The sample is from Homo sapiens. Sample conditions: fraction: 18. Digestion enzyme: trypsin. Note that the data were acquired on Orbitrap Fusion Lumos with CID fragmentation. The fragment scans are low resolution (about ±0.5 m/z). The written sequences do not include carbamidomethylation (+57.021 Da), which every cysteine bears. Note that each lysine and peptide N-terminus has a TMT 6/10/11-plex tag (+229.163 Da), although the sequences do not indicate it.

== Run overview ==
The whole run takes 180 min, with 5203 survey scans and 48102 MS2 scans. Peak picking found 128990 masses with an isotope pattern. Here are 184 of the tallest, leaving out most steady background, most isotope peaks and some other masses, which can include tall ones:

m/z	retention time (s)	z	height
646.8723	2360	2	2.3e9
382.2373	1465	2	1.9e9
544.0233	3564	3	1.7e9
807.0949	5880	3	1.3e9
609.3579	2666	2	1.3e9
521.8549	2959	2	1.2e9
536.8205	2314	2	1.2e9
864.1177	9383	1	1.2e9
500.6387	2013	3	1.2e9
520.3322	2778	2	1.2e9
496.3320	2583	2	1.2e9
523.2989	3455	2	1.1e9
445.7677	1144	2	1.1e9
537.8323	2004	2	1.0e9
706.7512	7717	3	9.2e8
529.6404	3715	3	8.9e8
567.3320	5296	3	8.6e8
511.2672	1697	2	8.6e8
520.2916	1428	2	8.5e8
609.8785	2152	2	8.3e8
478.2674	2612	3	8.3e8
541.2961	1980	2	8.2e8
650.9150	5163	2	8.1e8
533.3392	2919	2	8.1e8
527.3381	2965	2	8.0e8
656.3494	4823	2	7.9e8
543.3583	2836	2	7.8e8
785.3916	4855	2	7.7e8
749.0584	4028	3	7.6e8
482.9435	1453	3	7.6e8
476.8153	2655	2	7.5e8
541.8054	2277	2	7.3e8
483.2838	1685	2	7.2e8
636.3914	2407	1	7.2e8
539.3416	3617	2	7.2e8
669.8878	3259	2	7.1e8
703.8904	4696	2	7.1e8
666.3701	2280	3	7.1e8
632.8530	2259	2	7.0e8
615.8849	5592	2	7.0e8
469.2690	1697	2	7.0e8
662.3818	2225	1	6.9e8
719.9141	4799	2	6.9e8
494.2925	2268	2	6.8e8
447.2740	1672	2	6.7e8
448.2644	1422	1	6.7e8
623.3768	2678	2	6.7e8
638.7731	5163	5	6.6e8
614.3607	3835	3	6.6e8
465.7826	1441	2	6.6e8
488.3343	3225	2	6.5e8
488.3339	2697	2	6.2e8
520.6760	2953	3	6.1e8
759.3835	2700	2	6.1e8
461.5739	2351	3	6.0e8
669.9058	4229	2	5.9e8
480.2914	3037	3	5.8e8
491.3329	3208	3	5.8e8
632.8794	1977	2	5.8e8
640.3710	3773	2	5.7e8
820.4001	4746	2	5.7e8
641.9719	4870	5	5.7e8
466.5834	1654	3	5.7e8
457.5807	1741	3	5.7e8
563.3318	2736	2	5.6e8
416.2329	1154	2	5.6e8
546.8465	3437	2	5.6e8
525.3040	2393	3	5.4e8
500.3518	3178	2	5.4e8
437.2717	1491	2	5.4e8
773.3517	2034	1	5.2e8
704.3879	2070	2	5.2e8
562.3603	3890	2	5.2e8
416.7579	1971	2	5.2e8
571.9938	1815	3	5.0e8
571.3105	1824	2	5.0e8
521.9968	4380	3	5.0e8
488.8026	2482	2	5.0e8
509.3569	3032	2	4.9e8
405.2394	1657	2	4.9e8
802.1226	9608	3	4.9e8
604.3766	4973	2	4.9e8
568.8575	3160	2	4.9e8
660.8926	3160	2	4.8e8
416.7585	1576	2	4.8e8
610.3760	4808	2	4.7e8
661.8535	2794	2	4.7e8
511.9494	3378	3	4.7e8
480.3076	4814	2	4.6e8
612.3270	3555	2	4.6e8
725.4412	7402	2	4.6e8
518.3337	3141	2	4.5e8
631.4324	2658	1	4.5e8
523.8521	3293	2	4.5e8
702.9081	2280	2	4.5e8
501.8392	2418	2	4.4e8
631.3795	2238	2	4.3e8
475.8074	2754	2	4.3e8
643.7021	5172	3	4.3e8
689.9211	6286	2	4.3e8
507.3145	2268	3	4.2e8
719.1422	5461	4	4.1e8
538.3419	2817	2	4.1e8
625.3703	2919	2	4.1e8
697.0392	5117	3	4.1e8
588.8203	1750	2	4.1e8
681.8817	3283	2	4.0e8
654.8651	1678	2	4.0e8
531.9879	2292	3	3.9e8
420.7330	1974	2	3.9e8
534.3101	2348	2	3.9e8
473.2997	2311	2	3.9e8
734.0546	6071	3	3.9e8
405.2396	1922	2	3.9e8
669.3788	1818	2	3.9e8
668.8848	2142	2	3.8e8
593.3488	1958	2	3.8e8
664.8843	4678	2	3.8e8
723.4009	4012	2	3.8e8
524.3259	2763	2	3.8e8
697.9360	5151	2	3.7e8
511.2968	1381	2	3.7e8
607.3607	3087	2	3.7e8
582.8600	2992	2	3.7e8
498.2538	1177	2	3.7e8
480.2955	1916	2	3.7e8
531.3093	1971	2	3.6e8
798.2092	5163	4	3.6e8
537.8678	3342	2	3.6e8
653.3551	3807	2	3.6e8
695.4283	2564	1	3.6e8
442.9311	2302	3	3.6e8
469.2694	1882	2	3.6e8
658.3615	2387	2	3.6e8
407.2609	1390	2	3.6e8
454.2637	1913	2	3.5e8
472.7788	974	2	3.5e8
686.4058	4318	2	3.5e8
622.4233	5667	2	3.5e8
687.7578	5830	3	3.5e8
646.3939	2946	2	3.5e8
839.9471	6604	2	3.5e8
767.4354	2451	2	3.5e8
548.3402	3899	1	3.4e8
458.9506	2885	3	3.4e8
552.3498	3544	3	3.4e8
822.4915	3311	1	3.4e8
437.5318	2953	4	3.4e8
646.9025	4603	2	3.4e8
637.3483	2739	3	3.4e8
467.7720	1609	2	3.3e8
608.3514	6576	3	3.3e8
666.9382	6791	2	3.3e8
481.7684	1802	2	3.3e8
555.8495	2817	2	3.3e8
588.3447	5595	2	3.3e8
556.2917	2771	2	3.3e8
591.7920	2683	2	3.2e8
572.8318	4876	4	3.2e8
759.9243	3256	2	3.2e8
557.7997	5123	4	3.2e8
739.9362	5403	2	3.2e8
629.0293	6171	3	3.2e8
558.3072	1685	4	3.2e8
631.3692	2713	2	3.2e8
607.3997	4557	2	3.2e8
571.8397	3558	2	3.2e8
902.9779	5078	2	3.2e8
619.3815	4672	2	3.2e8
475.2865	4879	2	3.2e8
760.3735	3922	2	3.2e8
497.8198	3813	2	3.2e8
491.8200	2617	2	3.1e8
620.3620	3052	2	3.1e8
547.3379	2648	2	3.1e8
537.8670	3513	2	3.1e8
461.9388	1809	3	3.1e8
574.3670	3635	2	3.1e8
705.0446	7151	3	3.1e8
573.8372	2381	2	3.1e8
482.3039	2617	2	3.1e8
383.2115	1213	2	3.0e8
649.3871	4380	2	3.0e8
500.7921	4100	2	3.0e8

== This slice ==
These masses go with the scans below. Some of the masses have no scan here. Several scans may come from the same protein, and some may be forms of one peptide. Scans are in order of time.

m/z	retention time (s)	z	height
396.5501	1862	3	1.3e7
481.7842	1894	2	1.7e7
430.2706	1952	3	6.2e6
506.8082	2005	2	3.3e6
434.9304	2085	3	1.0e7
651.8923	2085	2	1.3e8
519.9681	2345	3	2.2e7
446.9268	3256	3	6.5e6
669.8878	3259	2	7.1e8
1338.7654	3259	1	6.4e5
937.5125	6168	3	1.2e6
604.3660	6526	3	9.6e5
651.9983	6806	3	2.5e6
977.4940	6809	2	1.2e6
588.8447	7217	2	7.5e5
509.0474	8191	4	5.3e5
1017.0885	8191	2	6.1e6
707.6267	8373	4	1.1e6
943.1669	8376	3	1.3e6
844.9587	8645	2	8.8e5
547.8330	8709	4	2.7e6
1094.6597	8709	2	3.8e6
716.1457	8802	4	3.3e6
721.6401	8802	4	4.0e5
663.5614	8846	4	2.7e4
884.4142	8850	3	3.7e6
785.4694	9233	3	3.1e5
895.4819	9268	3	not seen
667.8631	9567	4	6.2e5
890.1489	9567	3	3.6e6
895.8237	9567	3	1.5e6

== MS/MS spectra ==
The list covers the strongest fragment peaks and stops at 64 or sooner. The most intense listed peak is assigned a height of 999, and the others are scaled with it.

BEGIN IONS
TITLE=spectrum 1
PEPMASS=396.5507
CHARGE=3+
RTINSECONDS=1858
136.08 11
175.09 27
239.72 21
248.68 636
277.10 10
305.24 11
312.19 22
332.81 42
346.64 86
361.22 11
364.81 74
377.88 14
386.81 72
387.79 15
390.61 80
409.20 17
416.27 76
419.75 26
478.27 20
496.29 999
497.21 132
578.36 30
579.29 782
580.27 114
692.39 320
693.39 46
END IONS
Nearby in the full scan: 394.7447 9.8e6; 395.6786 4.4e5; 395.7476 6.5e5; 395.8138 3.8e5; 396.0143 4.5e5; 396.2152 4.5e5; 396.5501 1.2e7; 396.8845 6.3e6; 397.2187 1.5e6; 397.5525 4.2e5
Ions assigned: 136.08 (imm. Y), 175.09 (y1), 239.72 (y4-H2O++), 248.68 (y4++), 312.19 (y2), 346.64 (b4++), 390.61 (p-H2O+++), 416.27 (b2), 478.27 (y4-H2O), 496.29 (y4), 497.21 (y4 isotope), 579.29 (b3), 580.27 (b3 isotope), 692.39 (b4), 693.39 (b4 isotope)
Putative peptide: ADYIPSHR [confident, 99%]

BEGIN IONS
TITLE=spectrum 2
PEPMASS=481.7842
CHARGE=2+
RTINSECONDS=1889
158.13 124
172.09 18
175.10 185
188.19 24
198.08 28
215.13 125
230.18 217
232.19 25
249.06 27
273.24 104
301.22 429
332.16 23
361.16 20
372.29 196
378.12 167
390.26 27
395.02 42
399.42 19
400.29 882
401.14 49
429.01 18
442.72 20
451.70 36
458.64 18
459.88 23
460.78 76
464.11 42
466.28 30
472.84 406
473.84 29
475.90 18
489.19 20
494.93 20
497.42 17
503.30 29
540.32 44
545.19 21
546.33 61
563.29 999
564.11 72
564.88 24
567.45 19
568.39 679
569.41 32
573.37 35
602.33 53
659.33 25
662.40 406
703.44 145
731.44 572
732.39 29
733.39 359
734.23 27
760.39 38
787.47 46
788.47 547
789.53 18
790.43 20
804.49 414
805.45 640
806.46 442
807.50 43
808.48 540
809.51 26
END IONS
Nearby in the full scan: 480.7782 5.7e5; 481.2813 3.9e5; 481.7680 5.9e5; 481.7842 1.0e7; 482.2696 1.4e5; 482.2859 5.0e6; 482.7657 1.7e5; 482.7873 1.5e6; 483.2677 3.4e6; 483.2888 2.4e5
Ions assigned: 158.13 (y1-NH3), 175.10 (y1), 215.13 (y2-NH3), 232.19 (y2), 273.24 (a1), 301.22 (b1), 372.29 (a2), 378.12 (y3-NH3), 400.29 (b2), 401.14 (b2 isotope), 466.28 (y4), 472.84 (p-H2O++), 546.33 (y5-NH3), 563.29 (y5), 564.11 (y5 isotope), 568.39 (b4), 569.41 (b4 isotope), 662.40 (y6), 703.44 (a5), 731.44 (b5), 732.39 (b5 isotope), 788.47 (b6), 789.53 (b6 isotope)
Putative peptide: AVPAYGR [confident, 99%]

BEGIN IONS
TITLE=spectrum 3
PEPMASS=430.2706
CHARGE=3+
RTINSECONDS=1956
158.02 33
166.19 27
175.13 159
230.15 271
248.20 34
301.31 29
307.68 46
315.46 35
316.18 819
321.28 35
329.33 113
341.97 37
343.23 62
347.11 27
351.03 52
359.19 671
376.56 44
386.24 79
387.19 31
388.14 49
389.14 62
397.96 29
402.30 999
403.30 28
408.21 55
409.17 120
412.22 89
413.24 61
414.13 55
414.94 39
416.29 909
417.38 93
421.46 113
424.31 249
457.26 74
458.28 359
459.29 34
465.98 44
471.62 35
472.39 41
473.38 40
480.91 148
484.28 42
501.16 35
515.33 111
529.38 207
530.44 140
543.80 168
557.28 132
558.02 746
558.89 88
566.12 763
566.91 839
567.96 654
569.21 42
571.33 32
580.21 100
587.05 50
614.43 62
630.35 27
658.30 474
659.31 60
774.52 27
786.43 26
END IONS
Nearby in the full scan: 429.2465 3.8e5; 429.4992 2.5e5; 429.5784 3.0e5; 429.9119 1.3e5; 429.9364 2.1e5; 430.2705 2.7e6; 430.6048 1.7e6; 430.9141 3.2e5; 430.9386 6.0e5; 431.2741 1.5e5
Ions assigned: 175.13 (y1), 301.31 (a1), 316.18 (y3++), 329.33 (b1), 416.29 (y5++), 424.31 (p-H2O+++), 458.28 (b2), 459.29 (b2 isotope), 480.91 (y6++), 515.33 (y2-NH3), 529.38 (b3), 558.02 (b6++), 658.30 (b4), 659.31 (b4 isotope)
Putative peptide: VEAEVKR [probable, 95%]

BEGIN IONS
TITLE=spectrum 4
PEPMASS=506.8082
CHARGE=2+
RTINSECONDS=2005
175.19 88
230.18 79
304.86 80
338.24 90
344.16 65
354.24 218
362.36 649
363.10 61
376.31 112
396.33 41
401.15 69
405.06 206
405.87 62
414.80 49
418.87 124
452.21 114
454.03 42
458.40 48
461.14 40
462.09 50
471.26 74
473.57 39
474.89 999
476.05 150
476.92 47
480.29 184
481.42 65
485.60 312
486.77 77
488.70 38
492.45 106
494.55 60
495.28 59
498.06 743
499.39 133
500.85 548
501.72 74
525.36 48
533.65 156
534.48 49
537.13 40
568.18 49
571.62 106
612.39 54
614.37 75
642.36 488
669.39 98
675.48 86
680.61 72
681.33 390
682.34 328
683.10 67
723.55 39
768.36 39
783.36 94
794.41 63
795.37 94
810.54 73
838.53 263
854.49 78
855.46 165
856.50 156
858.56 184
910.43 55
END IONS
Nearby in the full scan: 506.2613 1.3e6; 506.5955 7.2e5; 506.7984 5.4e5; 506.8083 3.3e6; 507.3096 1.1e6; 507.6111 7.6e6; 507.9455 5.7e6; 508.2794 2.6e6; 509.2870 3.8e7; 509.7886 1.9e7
Ions assigned: 175.19 (y1), 344.16 (b1), 354.24 (y3-NH3), 401.15 (b2), 498.06 (p-H2O++), 499.39 (y5), 612.39 (y6), 614.37 (a5), 642.36 (b5), 669.39 (y7), 810.54 (a7), 838.53 (b7)
Putative peptide: NGLGAPVR [confident, 99%]

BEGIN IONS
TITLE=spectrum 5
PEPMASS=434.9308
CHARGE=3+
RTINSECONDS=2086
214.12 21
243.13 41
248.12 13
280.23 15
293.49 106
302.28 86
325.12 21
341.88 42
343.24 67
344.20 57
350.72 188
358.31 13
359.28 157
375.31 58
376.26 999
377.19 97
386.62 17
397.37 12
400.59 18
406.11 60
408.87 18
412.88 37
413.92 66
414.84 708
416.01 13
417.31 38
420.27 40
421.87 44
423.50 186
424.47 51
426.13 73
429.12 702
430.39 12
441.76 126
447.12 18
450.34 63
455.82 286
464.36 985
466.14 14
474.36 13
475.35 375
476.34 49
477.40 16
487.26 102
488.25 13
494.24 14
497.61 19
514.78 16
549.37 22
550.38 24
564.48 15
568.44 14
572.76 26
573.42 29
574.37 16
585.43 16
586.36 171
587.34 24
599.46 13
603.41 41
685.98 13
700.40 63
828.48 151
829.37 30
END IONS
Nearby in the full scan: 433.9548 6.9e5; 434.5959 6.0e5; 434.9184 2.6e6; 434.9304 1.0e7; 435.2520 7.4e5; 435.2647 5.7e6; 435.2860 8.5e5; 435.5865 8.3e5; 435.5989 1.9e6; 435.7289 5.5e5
Ions assigned: 302.28 (y3++), 350.72 (b5++), 359.28 (y4++ or y1-NH3), 376.26 (y1), 377.19 (y1 isotope), 414.84 (b6++), 429.12 (p-H2O+++), 464.36 (b7++), 475.35 (y2), 476.34 (y2 isotope), 487.26 (b3), 488.25 (b3 isotope), 586.36 (b4), 587.34 (b4 isotope), 603.41 (y3), 700.40 (b5), 828.48 (b6), 829.37 (b6 isotope)
Putative peptide: GAEVNQVK [confident, 99%]

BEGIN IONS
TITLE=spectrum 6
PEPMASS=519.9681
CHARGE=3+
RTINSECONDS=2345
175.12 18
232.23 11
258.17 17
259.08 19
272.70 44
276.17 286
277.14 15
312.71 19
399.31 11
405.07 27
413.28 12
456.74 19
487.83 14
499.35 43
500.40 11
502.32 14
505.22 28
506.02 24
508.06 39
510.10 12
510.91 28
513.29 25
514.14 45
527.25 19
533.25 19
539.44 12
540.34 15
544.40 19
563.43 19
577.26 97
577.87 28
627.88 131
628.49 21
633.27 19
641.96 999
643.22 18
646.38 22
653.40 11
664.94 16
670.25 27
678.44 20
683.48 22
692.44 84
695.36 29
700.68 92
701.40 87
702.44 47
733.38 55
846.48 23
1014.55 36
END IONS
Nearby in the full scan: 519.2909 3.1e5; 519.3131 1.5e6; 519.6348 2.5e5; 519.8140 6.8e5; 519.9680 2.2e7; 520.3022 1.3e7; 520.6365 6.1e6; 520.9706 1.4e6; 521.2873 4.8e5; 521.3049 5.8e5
Ions assigned: 272.70 (b3++), 276.17 (y2), 508.06 (y9++), 513.29 (b8++), 514.14 (p-H2O+++), 628.49 (y5-H2O), 641.96 (b10++), 646.38 (y5), 683.48 (b11-H2O++), 692.44 (b11++), 695.36 (b5-NH3), 733.38 (y6), 846.48 (y7), 1014.55 (y9)
Putative peptide: ASRPALSLQETR [confident, 99%]

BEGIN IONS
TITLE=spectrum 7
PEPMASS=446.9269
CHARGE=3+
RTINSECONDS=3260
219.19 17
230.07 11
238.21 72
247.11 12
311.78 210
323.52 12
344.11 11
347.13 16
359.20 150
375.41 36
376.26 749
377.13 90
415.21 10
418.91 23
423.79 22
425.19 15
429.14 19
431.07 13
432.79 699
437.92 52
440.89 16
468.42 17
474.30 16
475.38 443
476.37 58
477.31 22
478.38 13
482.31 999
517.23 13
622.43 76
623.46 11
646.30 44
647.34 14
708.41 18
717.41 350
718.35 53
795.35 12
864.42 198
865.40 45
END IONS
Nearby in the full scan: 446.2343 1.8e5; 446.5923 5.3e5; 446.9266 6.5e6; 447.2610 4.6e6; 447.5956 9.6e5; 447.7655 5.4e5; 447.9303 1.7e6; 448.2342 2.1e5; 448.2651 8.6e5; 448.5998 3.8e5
Ions assigned: 238.21 (y2++), 311.78 (y3++), 359.20 (b5++ or y1-NH3), 376.26 (y1), 377.13 (y1 isotope), 423.79 (b6-H2O++), 432.79 (b6++), 475.38 (y2), 482.31 (b7++), 622.43 (y3), 623.46 (y3 isotope), 646.30 (b4), 647.34 (b4 isotope), 717.41 (b5), 718.35 (b5 isotope), 864.42 (b6), 865.40 (b6 isotope)
Putative peptide: ASEEAFVK [confident, 98%]

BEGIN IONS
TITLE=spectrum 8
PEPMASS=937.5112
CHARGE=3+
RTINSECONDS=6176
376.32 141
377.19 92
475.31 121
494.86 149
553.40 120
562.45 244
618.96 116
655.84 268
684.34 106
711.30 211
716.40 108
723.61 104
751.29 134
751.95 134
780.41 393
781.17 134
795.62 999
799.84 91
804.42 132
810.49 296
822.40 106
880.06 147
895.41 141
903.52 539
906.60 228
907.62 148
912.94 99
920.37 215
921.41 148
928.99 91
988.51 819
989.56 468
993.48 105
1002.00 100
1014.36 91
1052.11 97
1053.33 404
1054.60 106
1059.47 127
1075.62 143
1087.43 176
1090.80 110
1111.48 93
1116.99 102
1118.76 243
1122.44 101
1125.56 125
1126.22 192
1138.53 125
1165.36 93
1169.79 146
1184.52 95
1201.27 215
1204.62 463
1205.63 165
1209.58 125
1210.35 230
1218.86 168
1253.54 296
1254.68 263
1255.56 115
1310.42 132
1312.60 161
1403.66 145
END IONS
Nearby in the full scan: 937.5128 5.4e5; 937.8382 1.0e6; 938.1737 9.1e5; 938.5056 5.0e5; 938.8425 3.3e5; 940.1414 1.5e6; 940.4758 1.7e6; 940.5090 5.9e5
Ions assigned: 376.32 (y1), 475.31 (y2), 494.86 (y7++), 562.45 (y3), 711.30 (b5), 751.29 (y12++), 780.41 (y13++), 810.49 (b6), 880.06 (y15++), 906.60 (y16-H2O++ or b7-H2O), 988.51 (y7), 989.56 (y7 isotope), 1122.44 (b10-NH3), 1125.56 (b21++ or y21-H2O++), 1204.62 (y9), 1205.63 (y9 isotope)
Putative peptide: TDPPAVNGASLGPSISEPDLTSVK [probable, 90%]

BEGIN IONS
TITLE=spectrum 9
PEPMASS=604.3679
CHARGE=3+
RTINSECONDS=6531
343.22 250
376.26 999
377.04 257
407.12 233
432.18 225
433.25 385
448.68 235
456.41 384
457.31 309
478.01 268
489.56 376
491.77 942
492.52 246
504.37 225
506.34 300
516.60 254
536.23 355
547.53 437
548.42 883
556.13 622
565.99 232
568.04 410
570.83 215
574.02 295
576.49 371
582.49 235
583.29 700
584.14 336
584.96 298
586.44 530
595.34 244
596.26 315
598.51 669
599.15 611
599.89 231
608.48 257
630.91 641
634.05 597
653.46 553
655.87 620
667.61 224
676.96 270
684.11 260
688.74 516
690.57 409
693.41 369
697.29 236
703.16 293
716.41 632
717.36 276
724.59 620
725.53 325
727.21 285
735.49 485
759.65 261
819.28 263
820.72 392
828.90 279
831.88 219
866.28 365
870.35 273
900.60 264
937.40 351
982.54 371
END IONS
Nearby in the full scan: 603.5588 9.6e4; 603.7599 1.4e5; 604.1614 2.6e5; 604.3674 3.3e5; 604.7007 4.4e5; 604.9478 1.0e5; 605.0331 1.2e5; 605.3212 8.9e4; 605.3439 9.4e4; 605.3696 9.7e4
Ions assigned: 432.18 (y4), 456.41 (b6++), 491.77 (b7++), 548.42 (b8++), 598.51 (p-H2O+++), 608.48 (y12++), 634.05 (b10++), 690.57 (b11++), 716.41 (y7), 717.36 (y7 isotope), 819.28 (b14++), 900.60 (y9), 982.54 (b7)
Putative peptide: RPLMLAALNGLSVAR [probable, 95%]

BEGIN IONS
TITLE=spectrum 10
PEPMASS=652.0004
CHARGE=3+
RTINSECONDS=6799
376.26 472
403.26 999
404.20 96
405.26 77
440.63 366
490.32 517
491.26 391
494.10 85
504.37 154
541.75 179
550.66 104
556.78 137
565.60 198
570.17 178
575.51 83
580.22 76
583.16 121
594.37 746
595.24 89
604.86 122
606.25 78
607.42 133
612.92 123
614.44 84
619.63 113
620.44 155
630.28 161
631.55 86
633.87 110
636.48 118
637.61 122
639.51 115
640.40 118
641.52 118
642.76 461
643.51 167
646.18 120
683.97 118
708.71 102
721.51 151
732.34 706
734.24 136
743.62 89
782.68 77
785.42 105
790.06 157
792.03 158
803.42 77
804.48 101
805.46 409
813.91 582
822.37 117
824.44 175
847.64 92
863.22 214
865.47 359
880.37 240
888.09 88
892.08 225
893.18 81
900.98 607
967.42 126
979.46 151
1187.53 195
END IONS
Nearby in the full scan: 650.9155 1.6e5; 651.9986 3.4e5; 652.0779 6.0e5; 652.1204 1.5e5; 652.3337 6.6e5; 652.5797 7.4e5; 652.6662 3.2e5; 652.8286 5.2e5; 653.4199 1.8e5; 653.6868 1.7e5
Ions assigned: 376.26 (y1), 594.37 (b8++), 646.18 (p-H2O+++), 732.34 (b10++), 790.06 (b11++), 803.42 (b5-NH3), 824.44 (y5), 967.42 (b6), 1187.53 (b8)
Putative peptide: FPECGFYGLYDK [probable, 90%]

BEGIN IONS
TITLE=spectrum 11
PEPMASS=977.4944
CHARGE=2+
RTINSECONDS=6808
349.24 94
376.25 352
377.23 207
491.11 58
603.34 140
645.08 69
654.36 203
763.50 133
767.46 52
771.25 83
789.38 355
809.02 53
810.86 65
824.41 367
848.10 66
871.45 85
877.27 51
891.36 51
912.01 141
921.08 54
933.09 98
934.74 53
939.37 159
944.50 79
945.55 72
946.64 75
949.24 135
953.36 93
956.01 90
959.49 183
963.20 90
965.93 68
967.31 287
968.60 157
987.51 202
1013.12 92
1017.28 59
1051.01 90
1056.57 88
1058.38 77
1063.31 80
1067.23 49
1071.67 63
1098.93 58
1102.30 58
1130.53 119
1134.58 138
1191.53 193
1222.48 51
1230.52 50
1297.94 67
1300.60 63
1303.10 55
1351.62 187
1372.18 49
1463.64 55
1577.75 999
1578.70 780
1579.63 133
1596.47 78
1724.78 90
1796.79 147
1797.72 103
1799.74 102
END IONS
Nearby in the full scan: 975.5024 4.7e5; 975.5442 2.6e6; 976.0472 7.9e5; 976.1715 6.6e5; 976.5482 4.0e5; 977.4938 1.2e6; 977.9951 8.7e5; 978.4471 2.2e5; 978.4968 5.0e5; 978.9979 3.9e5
The same neutral mass as scan 10, in a different charge state and at about the same time. Recurring here: scan 10's b6, y1 and y5.
Ions assigned: 349.24 (a1), 376.25 (y1), 377.23 (b1), 603.34 (b3), 654.36 (y3), 763.50 (b4), 767.46 (y4), 789.38 (y11++), 824.41 (y5), 967.31 (b6), 968.60 (p-H2O++), 987.51 (y6), 1130.53 (b7), 1134.58 (y7), 1191.53 (y8), 1300.60 (b9), 1351.62 (y9), 1577.75 (y11)
Putative peptide: FPECGFYGLYDK [confident, 99%]

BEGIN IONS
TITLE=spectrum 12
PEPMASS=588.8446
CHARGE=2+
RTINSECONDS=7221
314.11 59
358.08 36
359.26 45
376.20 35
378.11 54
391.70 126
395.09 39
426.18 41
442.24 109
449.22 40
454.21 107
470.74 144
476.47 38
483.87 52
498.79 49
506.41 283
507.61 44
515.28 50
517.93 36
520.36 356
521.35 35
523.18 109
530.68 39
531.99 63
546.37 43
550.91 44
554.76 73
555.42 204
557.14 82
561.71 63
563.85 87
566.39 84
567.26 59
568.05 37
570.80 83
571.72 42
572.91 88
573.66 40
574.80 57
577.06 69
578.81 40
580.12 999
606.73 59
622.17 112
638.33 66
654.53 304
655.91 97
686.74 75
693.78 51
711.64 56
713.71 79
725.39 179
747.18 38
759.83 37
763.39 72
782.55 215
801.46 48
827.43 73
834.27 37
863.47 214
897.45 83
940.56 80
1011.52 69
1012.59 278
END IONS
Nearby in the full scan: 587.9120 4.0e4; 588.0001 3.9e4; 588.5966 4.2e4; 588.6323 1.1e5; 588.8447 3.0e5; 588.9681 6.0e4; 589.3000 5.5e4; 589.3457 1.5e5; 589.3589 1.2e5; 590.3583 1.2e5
Ions assigned: 378.11 (y3-NH3), 395.09 (y3), 442.24 (b2), 523.18 (y5), 555.42 (b3), 580.12 (p-H2O++), 622.17 (y6), 654.53 (b4), 711.64 (b5), 782.55 (b6), 897.45 (b7), 1011.52 (b8)
Putative peptide: VLLVGADNF [confident, 99%]

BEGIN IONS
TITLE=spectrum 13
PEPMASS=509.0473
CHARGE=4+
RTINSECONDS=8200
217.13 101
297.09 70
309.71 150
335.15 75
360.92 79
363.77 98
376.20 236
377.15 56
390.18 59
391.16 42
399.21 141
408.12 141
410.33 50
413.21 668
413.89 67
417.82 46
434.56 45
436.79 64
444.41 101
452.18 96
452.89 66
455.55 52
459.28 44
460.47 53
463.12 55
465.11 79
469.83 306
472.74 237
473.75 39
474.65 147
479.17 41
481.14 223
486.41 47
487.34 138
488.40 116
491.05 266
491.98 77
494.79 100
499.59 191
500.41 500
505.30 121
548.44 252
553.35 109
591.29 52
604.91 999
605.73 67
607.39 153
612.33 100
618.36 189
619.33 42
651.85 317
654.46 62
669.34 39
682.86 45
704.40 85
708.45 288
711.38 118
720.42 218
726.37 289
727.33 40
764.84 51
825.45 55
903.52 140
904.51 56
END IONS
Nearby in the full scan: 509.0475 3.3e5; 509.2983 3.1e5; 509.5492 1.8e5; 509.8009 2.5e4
Ions assigned: 309.71 (y3++), 376.20 (y1), 377.15 (y1 isotope), 413.21 (b7++), 469.83 (b8++), 487.34 (y2-H2O), 505.30 (y2), 548.44 (y7++), 604.91 (y8++), 612.33 (b4), 618.36 (y3), 619.33 (y3 isotope), 651.85 (b11++), 654.46 (y9++), 669.34 (b5), 682.86 (y10++), 708.45 (b12++ or b6-H2O), 711.38 (y11++), 726.37 (b6), 727.33 (b6 isotope), 825.45 (b7)
Putative peptide: GDPLGGVISNYLLEK [confident, 99%]

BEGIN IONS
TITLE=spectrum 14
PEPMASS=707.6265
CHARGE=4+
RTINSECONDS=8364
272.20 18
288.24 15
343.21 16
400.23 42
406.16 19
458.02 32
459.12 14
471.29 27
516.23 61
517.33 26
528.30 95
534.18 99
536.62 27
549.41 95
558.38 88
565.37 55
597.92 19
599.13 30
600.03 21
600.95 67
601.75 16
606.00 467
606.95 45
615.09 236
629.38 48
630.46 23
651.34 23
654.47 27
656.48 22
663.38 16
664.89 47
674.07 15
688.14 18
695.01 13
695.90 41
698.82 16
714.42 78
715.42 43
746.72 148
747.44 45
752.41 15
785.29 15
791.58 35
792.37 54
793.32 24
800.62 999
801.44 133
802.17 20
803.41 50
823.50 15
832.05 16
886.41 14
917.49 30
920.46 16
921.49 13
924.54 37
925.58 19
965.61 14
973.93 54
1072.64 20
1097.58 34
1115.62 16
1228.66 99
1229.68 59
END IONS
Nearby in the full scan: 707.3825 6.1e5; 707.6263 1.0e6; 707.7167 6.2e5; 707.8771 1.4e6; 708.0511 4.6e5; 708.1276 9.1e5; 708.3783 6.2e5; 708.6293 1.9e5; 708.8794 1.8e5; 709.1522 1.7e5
Ions assigned: 400.23 (y4), 471.29 (y5), 606.00 (y12++), 615.09 (b9++), 714.42 (y7), 715.42 (y7 isotope), 800.62 (y16++), 1228.66 (b9), 1229.68 (b9 isotope)
Putative peptide: SLEEILNSIPPPPPPAMTNEAGAPR [confident, 99%]

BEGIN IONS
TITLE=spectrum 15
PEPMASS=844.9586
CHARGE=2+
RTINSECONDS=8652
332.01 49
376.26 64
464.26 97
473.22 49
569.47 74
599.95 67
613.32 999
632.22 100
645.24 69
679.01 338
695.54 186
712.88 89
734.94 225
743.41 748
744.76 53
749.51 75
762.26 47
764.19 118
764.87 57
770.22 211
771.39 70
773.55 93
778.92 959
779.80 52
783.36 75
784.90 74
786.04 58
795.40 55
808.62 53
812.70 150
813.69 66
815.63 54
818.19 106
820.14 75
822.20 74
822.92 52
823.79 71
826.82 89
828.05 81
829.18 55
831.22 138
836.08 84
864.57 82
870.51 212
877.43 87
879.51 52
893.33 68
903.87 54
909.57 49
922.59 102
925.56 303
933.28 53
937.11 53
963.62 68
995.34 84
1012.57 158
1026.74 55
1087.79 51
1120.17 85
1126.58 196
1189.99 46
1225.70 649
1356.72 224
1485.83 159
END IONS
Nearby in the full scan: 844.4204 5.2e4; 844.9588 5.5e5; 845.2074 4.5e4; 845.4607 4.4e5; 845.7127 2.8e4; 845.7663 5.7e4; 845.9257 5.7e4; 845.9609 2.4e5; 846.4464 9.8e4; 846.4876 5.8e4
Ions assigned: 464.26 (y4), 569.47 (b3), 764.19 (y7), 795.40 (b5-NH3), 836.08 (p-H2O++), 877.43 (y8), 925.56 (b6), 1012.57 (b7), 1126.58 (b8), 1225.70 (b9), 1356.72 (b10), 1485.83 (b11)
Putative peptide: LIINELSNVMEAN [confident, 99%]

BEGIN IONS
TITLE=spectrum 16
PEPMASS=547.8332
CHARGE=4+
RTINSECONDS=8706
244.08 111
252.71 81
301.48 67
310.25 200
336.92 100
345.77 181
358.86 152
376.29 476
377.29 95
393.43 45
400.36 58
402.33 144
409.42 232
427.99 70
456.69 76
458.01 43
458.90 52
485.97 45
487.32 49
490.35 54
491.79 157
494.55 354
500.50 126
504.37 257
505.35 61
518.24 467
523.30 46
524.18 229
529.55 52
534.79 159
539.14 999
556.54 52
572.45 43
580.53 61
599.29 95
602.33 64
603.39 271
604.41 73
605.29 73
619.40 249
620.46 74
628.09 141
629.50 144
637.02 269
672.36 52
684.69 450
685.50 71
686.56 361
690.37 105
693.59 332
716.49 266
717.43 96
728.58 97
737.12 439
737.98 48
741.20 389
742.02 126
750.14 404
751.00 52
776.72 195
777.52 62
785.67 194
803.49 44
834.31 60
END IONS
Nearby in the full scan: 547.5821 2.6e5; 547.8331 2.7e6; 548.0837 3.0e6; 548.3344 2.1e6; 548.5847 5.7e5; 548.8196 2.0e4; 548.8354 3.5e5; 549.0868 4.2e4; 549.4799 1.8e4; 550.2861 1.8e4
Ions assigned: 252.71 (y2++), 310.25 (y3++), 345.77 (y4++), 376.29 (y1), 377.29 (y1 isotope), 402.33 (y5++), 458.90 (y6++), 487.32 (y2-NH3), 490.35 (b2), 504.37 (y2), 505.35 (y2 isotope), 523.30 (b7++), 572.45 (y8++), 580.53 (b8++), 602.33 (y3-NH3), 603.39 (b3), 604.41 (b3 isotope), 619.40 (y3), 628.09 (b9-H2O++), 629.50 (y9++), 637.02 (b9++), 672.36 (y4-H2O), 684.69 (b10-H2O++), 686.56 (y10++), 690.37 (y4), 693.59 (b10++), 716.49 (b4), 717.43 (b4 isotope), 737.12 (y11++), 741.20 (b11-H2O++), 750.14 (b11++), 776.72 (b12-H2O++), 785.67 (b12++), 803.49 (y5)
Putative peptide: IFLLTNNNLLLADQK [confident, 99%]

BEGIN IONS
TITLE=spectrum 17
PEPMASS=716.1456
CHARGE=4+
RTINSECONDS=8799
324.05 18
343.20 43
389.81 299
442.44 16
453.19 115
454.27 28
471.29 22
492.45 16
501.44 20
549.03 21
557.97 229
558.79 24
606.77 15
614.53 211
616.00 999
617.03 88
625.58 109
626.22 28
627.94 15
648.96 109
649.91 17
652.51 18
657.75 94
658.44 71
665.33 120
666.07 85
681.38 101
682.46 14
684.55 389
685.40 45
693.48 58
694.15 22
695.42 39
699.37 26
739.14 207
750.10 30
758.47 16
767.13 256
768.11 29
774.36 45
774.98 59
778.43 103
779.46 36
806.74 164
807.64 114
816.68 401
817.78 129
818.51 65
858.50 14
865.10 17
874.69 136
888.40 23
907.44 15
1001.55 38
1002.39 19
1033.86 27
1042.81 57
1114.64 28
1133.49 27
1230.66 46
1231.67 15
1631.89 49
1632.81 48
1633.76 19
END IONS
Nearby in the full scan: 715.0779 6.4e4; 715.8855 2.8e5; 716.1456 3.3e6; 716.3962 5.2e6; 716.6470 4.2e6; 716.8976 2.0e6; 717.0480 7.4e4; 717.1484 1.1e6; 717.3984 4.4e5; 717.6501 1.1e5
Ions assigned: 389.81 (y7++), 453.19 (y4-H2O), 471.29 (y4), 557.97 (b9++), 614.53 (b10++), 616.00 (y11++), 665.33 (y12++), 681.38 (y6), 682.46 (y6 isotope), 684.55 (b12-H2O++), 693.48 (b12++), 739.14 (y13++), 758.47 (b6), 767.13 (b13++), 774.36 (y14++), 778.43 (y7), 779.46 (y7 isotope), 816.68 (b14++), 874.69 (y16++), 907.44 (y8), 1001.55 (b8), 1002.39 (b8 isotope), 1042.81 (b18++), 1114.64 (b9), 1133.49 (y10), 1230.66 (y11), 1231.67 (y11 isotope), 1631.89 (b14), 1632.81 (b14 isotope)
Putative peptide: LVAGSTDQLLSAFVPPEEPPLQPAR [confident, 99%]

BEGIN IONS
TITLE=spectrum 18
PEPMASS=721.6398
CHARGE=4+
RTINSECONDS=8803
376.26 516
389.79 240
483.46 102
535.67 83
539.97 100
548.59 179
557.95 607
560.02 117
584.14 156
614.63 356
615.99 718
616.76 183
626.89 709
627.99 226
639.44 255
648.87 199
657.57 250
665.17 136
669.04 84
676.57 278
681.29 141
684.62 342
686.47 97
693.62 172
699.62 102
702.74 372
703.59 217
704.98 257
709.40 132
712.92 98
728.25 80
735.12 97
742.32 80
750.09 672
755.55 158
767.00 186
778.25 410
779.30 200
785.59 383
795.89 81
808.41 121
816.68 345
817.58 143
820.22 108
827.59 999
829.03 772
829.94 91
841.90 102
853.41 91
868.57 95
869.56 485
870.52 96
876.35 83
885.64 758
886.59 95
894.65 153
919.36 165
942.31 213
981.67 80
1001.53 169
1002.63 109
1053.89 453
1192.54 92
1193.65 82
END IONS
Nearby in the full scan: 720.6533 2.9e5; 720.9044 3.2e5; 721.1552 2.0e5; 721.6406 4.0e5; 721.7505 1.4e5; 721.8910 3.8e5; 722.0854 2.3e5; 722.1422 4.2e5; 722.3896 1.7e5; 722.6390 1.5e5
Ions assigned: 389.79 (y7++), 626.89 (y11++), 639.44 (b5-H2O), 657.57 (b5), 676.57 (y12++), 681.29 (y6), 684.62 (b12-H2O++), 693.62 (b12++), 750.09 (y13++), 767.00 (b13++), 778.25 (y7), 779.30 (y7 isotope), 785.59 (y14++), 816.68 (b14++), 829.03 (y15++), 885.64 (y16++), 942.31 (y17++), 1001.53 (b8), 1002.63 (b8 isotope), 1053.89 (b18++)
Putative peptide: LVAGSTDQLLSAFVPPEEPPLQPAR plus a sodium ion in place of a proton (+21.982 Da), site not determined [possible, 40%]

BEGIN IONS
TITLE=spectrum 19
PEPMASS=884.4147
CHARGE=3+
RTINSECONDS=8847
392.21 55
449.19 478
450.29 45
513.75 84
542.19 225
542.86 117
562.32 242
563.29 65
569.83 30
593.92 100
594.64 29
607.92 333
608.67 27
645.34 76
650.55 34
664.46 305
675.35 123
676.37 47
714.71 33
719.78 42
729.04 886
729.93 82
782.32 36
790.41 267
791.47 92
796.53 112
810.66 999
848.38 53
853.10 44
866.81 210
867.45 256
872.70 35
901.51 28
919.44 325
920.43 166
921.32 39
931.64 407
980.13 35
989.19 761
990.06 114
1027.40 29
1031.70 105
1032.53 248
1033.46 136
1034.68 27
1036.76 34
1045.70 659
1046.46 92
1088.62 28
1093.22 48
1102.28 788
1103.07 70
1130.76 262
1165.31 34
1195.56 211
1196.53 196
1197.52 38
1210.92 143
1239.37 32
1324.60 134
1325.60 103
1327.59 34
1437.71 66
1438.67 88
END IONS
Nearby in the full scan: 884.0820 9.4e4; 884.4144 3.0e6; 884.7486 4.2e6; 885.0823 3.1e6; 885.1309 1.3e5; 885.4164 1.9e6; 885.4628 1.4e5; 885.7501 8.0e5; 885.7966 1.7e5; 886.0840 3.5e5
Ions assigned: 392.21 (y3), 449.19 (y4), 450.29 (y4 isotope), 513.75 (b7++), 542.19 (b8++), 562.32 (y5), 563.29 (y5 isotope), 607.92 (b9++), 645.34 (b4), 664.46 (b10++), 675.35 (y6), 676.37 (y6 isotope), 729.04 (b11++), 782.32 (b5), 790.41 (y7), 791.47 (y7 isotope), 810.66 (b12++), 866.81 (b13++), 901.51 (y8-H2O), 919.44 (y8), 920.43 (y8 isotope), 931.64 (b14++), 980.13 (b15-H2O++), 989.19 (b15++), 1032.53 (y9), 1033.46 (y9 isotope), 1045.70 (b16++), 1093.22 (b17-H2O++), 1102.28 (b17++), 1130.76 (b18++), 1195.56 (y10), 1210.92 (b19++), 1324.60 (y11), 1325.60 (y11 isotope), 1327.59 (b10), 1437.71 (y12), 1438.67 (b11-H2O)
Putative peptide: GQTEHDEGMLEYLEDIIGCGR [confident, 99%]

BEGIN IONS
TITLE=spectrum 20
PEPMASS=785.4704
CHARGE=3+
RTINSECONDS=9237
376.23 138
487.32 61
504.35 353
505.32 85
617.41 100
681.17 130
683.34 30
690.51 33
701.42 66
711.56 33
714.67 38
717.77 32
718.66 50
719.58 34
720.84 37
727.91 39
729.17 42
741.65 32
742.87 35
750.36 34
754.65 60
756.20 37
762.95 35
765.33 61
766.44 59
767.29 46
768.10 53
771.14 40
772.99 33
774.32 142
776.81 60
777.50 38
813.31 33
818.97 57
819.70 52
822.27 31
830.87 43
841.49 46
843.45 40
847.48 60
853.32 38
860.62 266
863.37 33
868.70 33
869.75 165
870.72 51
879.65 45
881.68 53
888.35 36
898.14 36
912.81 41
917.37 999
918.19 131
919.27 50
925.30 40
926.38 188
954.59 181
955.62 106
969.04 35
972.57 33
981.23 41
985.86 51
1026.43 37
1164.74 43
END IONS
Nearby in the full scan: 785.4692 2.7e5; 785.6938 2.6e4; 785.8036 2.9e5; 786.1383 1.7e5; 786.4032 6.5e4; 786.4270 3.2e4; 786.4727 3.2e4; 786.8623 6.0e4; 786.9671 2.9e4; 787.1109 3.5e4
Ions assigned: 376.23 (y1), 487.32 (y2-NH3), 504.35 (y2), 505.32 (y2 isotope), 617.41 (y3), 681.17 (b11-H2O++), 818.97 (b13++), 841.49 (b6), 847.48 (y5), 860.62 (b14-H2O++), 869.75 (b14++), 917.37 (b15-H2O++), 926.38 (b15++), 954.59 (b7), 955.62 (b7 isotope), 1164.74 (b9)
Putative peptide: GLVDNILPLTLEETIQK [confident, 99%]

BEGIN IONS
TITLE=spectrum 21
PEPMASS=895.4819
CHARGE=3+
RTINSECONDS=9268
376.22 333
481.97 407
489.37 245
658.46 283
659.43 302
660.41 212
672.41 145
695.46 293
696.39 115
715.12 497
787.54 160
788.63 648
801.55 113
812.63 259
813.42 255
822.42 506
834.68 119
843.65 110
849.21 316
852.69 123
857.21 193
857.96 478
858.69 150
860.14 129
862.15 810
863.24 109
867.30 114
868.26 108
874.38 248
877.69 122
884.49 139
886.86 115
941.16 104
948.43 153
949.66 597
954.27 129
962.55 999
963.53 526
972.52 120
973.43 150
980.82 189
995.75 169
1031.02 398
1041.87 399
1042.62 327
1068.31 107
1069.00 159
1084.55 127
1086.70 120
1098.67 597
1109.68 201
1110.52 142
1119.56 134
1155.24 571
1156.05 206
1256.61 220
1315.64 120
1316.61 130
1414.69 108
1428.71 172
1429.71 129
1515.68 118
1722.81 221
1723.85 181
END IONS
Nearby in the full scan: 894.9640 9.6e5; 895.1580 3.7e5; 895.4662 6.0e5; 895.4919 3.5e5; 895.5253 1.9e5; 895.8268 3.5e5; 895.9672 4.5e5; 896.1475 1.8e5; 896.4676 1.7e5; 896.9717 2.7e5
Ions assigned: 376.22 (y1), 481.97 (y7++), 658.46 (b11++), 672.41 (b4), 695.46 (y4), 696.39 (y4 isotope), 715.12 (b12++), 788.63 (b13++), 862.15 (b14++), 884.49 (y14++), 962.55 (y7), 995.75 (b17++), 1109.68 (y8), 1110.52 (y8 isotope), 1155.24 (b20++), 1256.61 (y9), 1315.64 (b11), 1428.71 (b12), 1429.71 (b12 isotope), 1722.81 (b14), 1723.85 (b14 isotope)
Putative peptide: EEALSTGGLDLIFM(ox)PGLGFDK [confident, 99%]

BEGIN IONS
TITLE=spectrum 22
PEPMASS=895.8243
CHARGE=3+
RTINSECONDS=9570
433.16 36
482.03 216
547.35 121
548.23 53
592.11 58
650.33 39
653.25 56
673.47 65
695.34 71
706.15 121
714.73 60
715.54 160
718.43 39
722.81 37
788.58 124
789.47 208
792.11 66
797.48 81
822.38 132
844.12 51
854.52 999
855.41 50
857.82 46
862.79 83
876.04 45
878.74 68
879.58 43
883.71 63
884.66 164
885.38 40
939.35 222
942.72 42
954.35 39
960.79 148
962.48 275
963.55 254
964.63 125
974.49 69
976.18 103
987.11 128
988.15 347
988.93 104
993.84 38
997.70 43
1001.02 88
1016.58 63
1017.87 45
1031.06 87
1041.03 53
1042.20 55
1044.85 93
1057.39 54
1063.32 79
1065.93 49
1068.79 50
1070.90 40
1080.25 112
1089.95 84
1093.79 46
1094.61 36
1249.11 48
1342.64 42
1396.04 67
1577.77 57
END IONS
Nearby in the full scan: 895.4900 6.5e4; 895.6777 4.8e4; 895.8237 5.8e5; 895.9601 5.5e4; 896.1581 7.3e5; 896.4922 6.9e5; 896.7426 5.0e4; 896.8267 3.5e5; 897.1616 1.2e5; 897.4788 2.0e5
Ions assigned: 482.03 (y7++), 695.34 (y4), 706.15 (b12-H2O++), 788.58 (b13++), 884.66 (y14++), 939.35 (b16++), 962.48 (y7), 974.49 (b8)
Putative peptide: EEALSTGGLDLIFM(ox)PGLGFDK with an M+1 precursor [unlikely, 25%]

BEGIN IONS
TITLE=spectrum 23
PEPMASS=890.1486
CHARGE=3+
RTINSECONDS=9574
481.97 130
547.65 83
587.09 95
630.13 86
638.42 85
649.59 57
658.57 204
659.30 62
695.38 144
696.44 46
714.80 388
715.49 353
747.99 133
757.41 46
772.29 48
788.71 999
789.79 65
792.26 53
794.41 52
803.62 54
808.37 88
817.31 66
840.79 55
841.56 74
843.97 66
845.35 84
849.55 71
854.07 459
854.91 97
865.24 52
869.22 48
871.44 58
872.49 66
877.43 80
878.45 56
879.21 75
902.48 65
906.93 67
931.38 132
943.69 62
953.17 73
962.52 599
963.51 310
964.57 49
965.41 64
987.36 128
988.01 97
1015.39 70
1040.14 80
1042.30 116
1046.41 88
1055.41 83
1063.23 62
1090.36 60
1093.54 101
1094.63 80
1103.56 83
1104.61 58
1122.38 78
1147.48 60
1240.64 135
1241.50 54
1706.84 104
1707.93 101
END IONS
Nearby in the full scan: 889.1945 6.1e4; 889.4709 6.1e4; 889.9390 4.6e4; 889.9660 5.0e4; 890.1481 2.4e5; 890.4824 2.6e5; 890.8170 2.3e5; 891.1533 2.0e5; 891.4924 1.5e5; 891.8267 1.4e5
Relative to scan 21, this peptide measures about 16.00 Da lighter. Recurring here: that scan's b11++, b12++, b13++, y4, y7 and y7++. Moved by the same mass, divided by the ion's charge: scan 21's b14 to 1706.84, b14++ to 854.07, b17++ to 987.36, y8 to 1093.54, y9 to 1240.64.
Ions assigned: 481.97 (y7++), 638.42 (y3), 658.57 (b11++), 695.38 (y4), 696.44 (y4 isotope), 714.80 (b12++), 788.71 (b13++), 808.37 (y5), 854.07 (b14++), 902.48 (b15++), 931.38 (b16++), 962.52 (y7), 963.51 (y7 isotope), 987.36 (b17++), 1055.41 (y18++), 1093.54 (y8), 1094.63 (y8 isotope), 1240.64 (y9), 1241.50 (y9 isotope), 1706.84 (b14), 1707.93 (b14 isotope)
Putative peptide: EEALSTGGLDLIFMPGLGFDK [probable, 90%]

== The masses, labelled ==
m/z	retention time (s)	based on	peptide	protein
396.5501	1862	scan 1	ADYIPSHR	PTPN14
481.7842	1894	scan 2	AVPAYGR	BOP1
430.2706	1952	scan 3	VEAEVKR	SMC4
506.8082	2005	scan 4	NGLGAPVR	PUM1
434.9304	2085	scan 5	GAEVNQVK	MYO1B
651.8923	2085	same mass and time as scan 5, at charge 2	GAEVNQVK	MYO1B
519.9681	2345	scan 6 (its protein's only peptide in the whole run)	ASRPALSLQETR	MAP3K2 (rests on one peptide)
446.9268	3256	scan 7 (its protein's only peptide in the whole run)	ASEEAFVK	CLTB (rests on one peptide)
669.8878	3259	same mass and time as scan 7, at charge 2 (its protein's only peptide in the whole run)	ASEEAFVK	CLTB (rests on one peptide)
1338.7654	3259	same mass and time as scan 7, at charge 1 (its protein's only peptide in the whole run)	ASEEAFVK	CLTB (rests on one peptide)
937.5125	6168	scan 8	TDPPAVNGASLGPSISEPDLTSVK	PTPN14
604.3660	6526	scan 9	RPLMLAALNGLSVAR	PTPN14
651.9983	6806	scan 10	FPECGFYGLYDK	PRKD2
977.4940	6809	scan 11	FPECGFYGLYDK	PRKD2
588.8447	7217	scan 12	VLLVGADNF	MRPL21
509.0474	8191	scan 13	GDPLGGVISNYLLEK	MYO1B
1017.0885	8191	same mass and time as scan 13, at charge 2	GDPLGGVISNYLLEK	MYO1B
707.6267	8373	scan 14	SLEEILNSIPPPPPPAMTNEAGAPR	SMC4
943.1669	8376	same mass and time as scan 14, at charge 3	SLEEILNSIPPPPPPAMTNEAGAPR	SMC4
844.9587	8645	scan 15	LIINELSNVMEAN	IPO9
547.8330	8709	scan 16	IFLLTNNNLLLADQK	MYO1B
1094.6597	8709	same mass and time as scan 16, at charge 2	IFLLTNNNLLLADQK	MYO1B
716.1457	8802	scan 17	LVAGSTDQLLSAFVPPEEPPLQPAR	BOP1
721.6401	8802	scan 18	LVAGSTDQLLSAFVPPEEPPLQPAR plus a sodium ion in place of a proton (+21.982 Da), site not determined (only a guess)	BOP1, if the peptide is right
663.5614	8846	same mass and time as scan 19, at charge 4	GQTEHDEGMLEYLEDIIGCGR	SMC4
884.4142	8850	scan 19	GQTEHDEGMLEYLEDIIGCGR	SMC4
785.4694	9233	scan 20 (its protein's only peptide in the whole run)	GLVDNILPLTLEETIQK	USPL1 (rests on one peptide)
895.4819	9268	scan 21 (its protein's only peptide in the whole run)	EEALSTGGLDLIFM(ox)PGLGFDK	MTHFS (rests on one peptide)
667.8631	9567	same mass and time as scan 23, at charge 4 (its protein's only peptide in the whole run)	EEALSTGGLDLIFMPGLGFDK	MTHFS (rests on one peptide)
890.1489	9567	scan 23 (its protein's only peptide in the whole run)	EEALSTGGLDLIFMPGLGFDK	MTHFS (rests on one peptide)
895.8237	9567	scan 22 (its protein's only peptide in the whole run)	EEALSTGGLDLIFM(ox)PGLGFDK with an M+1 precursor (only a guess)	MTHFS, if the peptide is right (rests on one peptide)

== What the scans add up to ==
- Scans 1, 8 and 9: 3 peptides of Tyrosine-protein phosphatase non-receptor type 14 (PTPN14, Q15678). These scans cover residues 423-430, 794-817 and 863-877 of its 1187 residues.
- Scans 2 and 17: 2 peptides of Ribosome biogenesis protein BOP1 (BOP1, Q14137). These scans cover residues 352-358 and 490-514 of its 746 residues. Scan 18 may belong here too.
- Scans 3, 14 and 19: 3 peptides of Structural maintenance of chromosomes protein 4 (SMC4, Q9NTJ3). These scans cover residues 57-81, 242-262 and 880-886 of its 1288 residues.
- Scans 5, 13 and 16: 3 peptides of Unconventional myosin-Ib (MYO1B, O43795). These scans cover residues 132-139, 178-192 and 1007-1021 of its 1136 residues.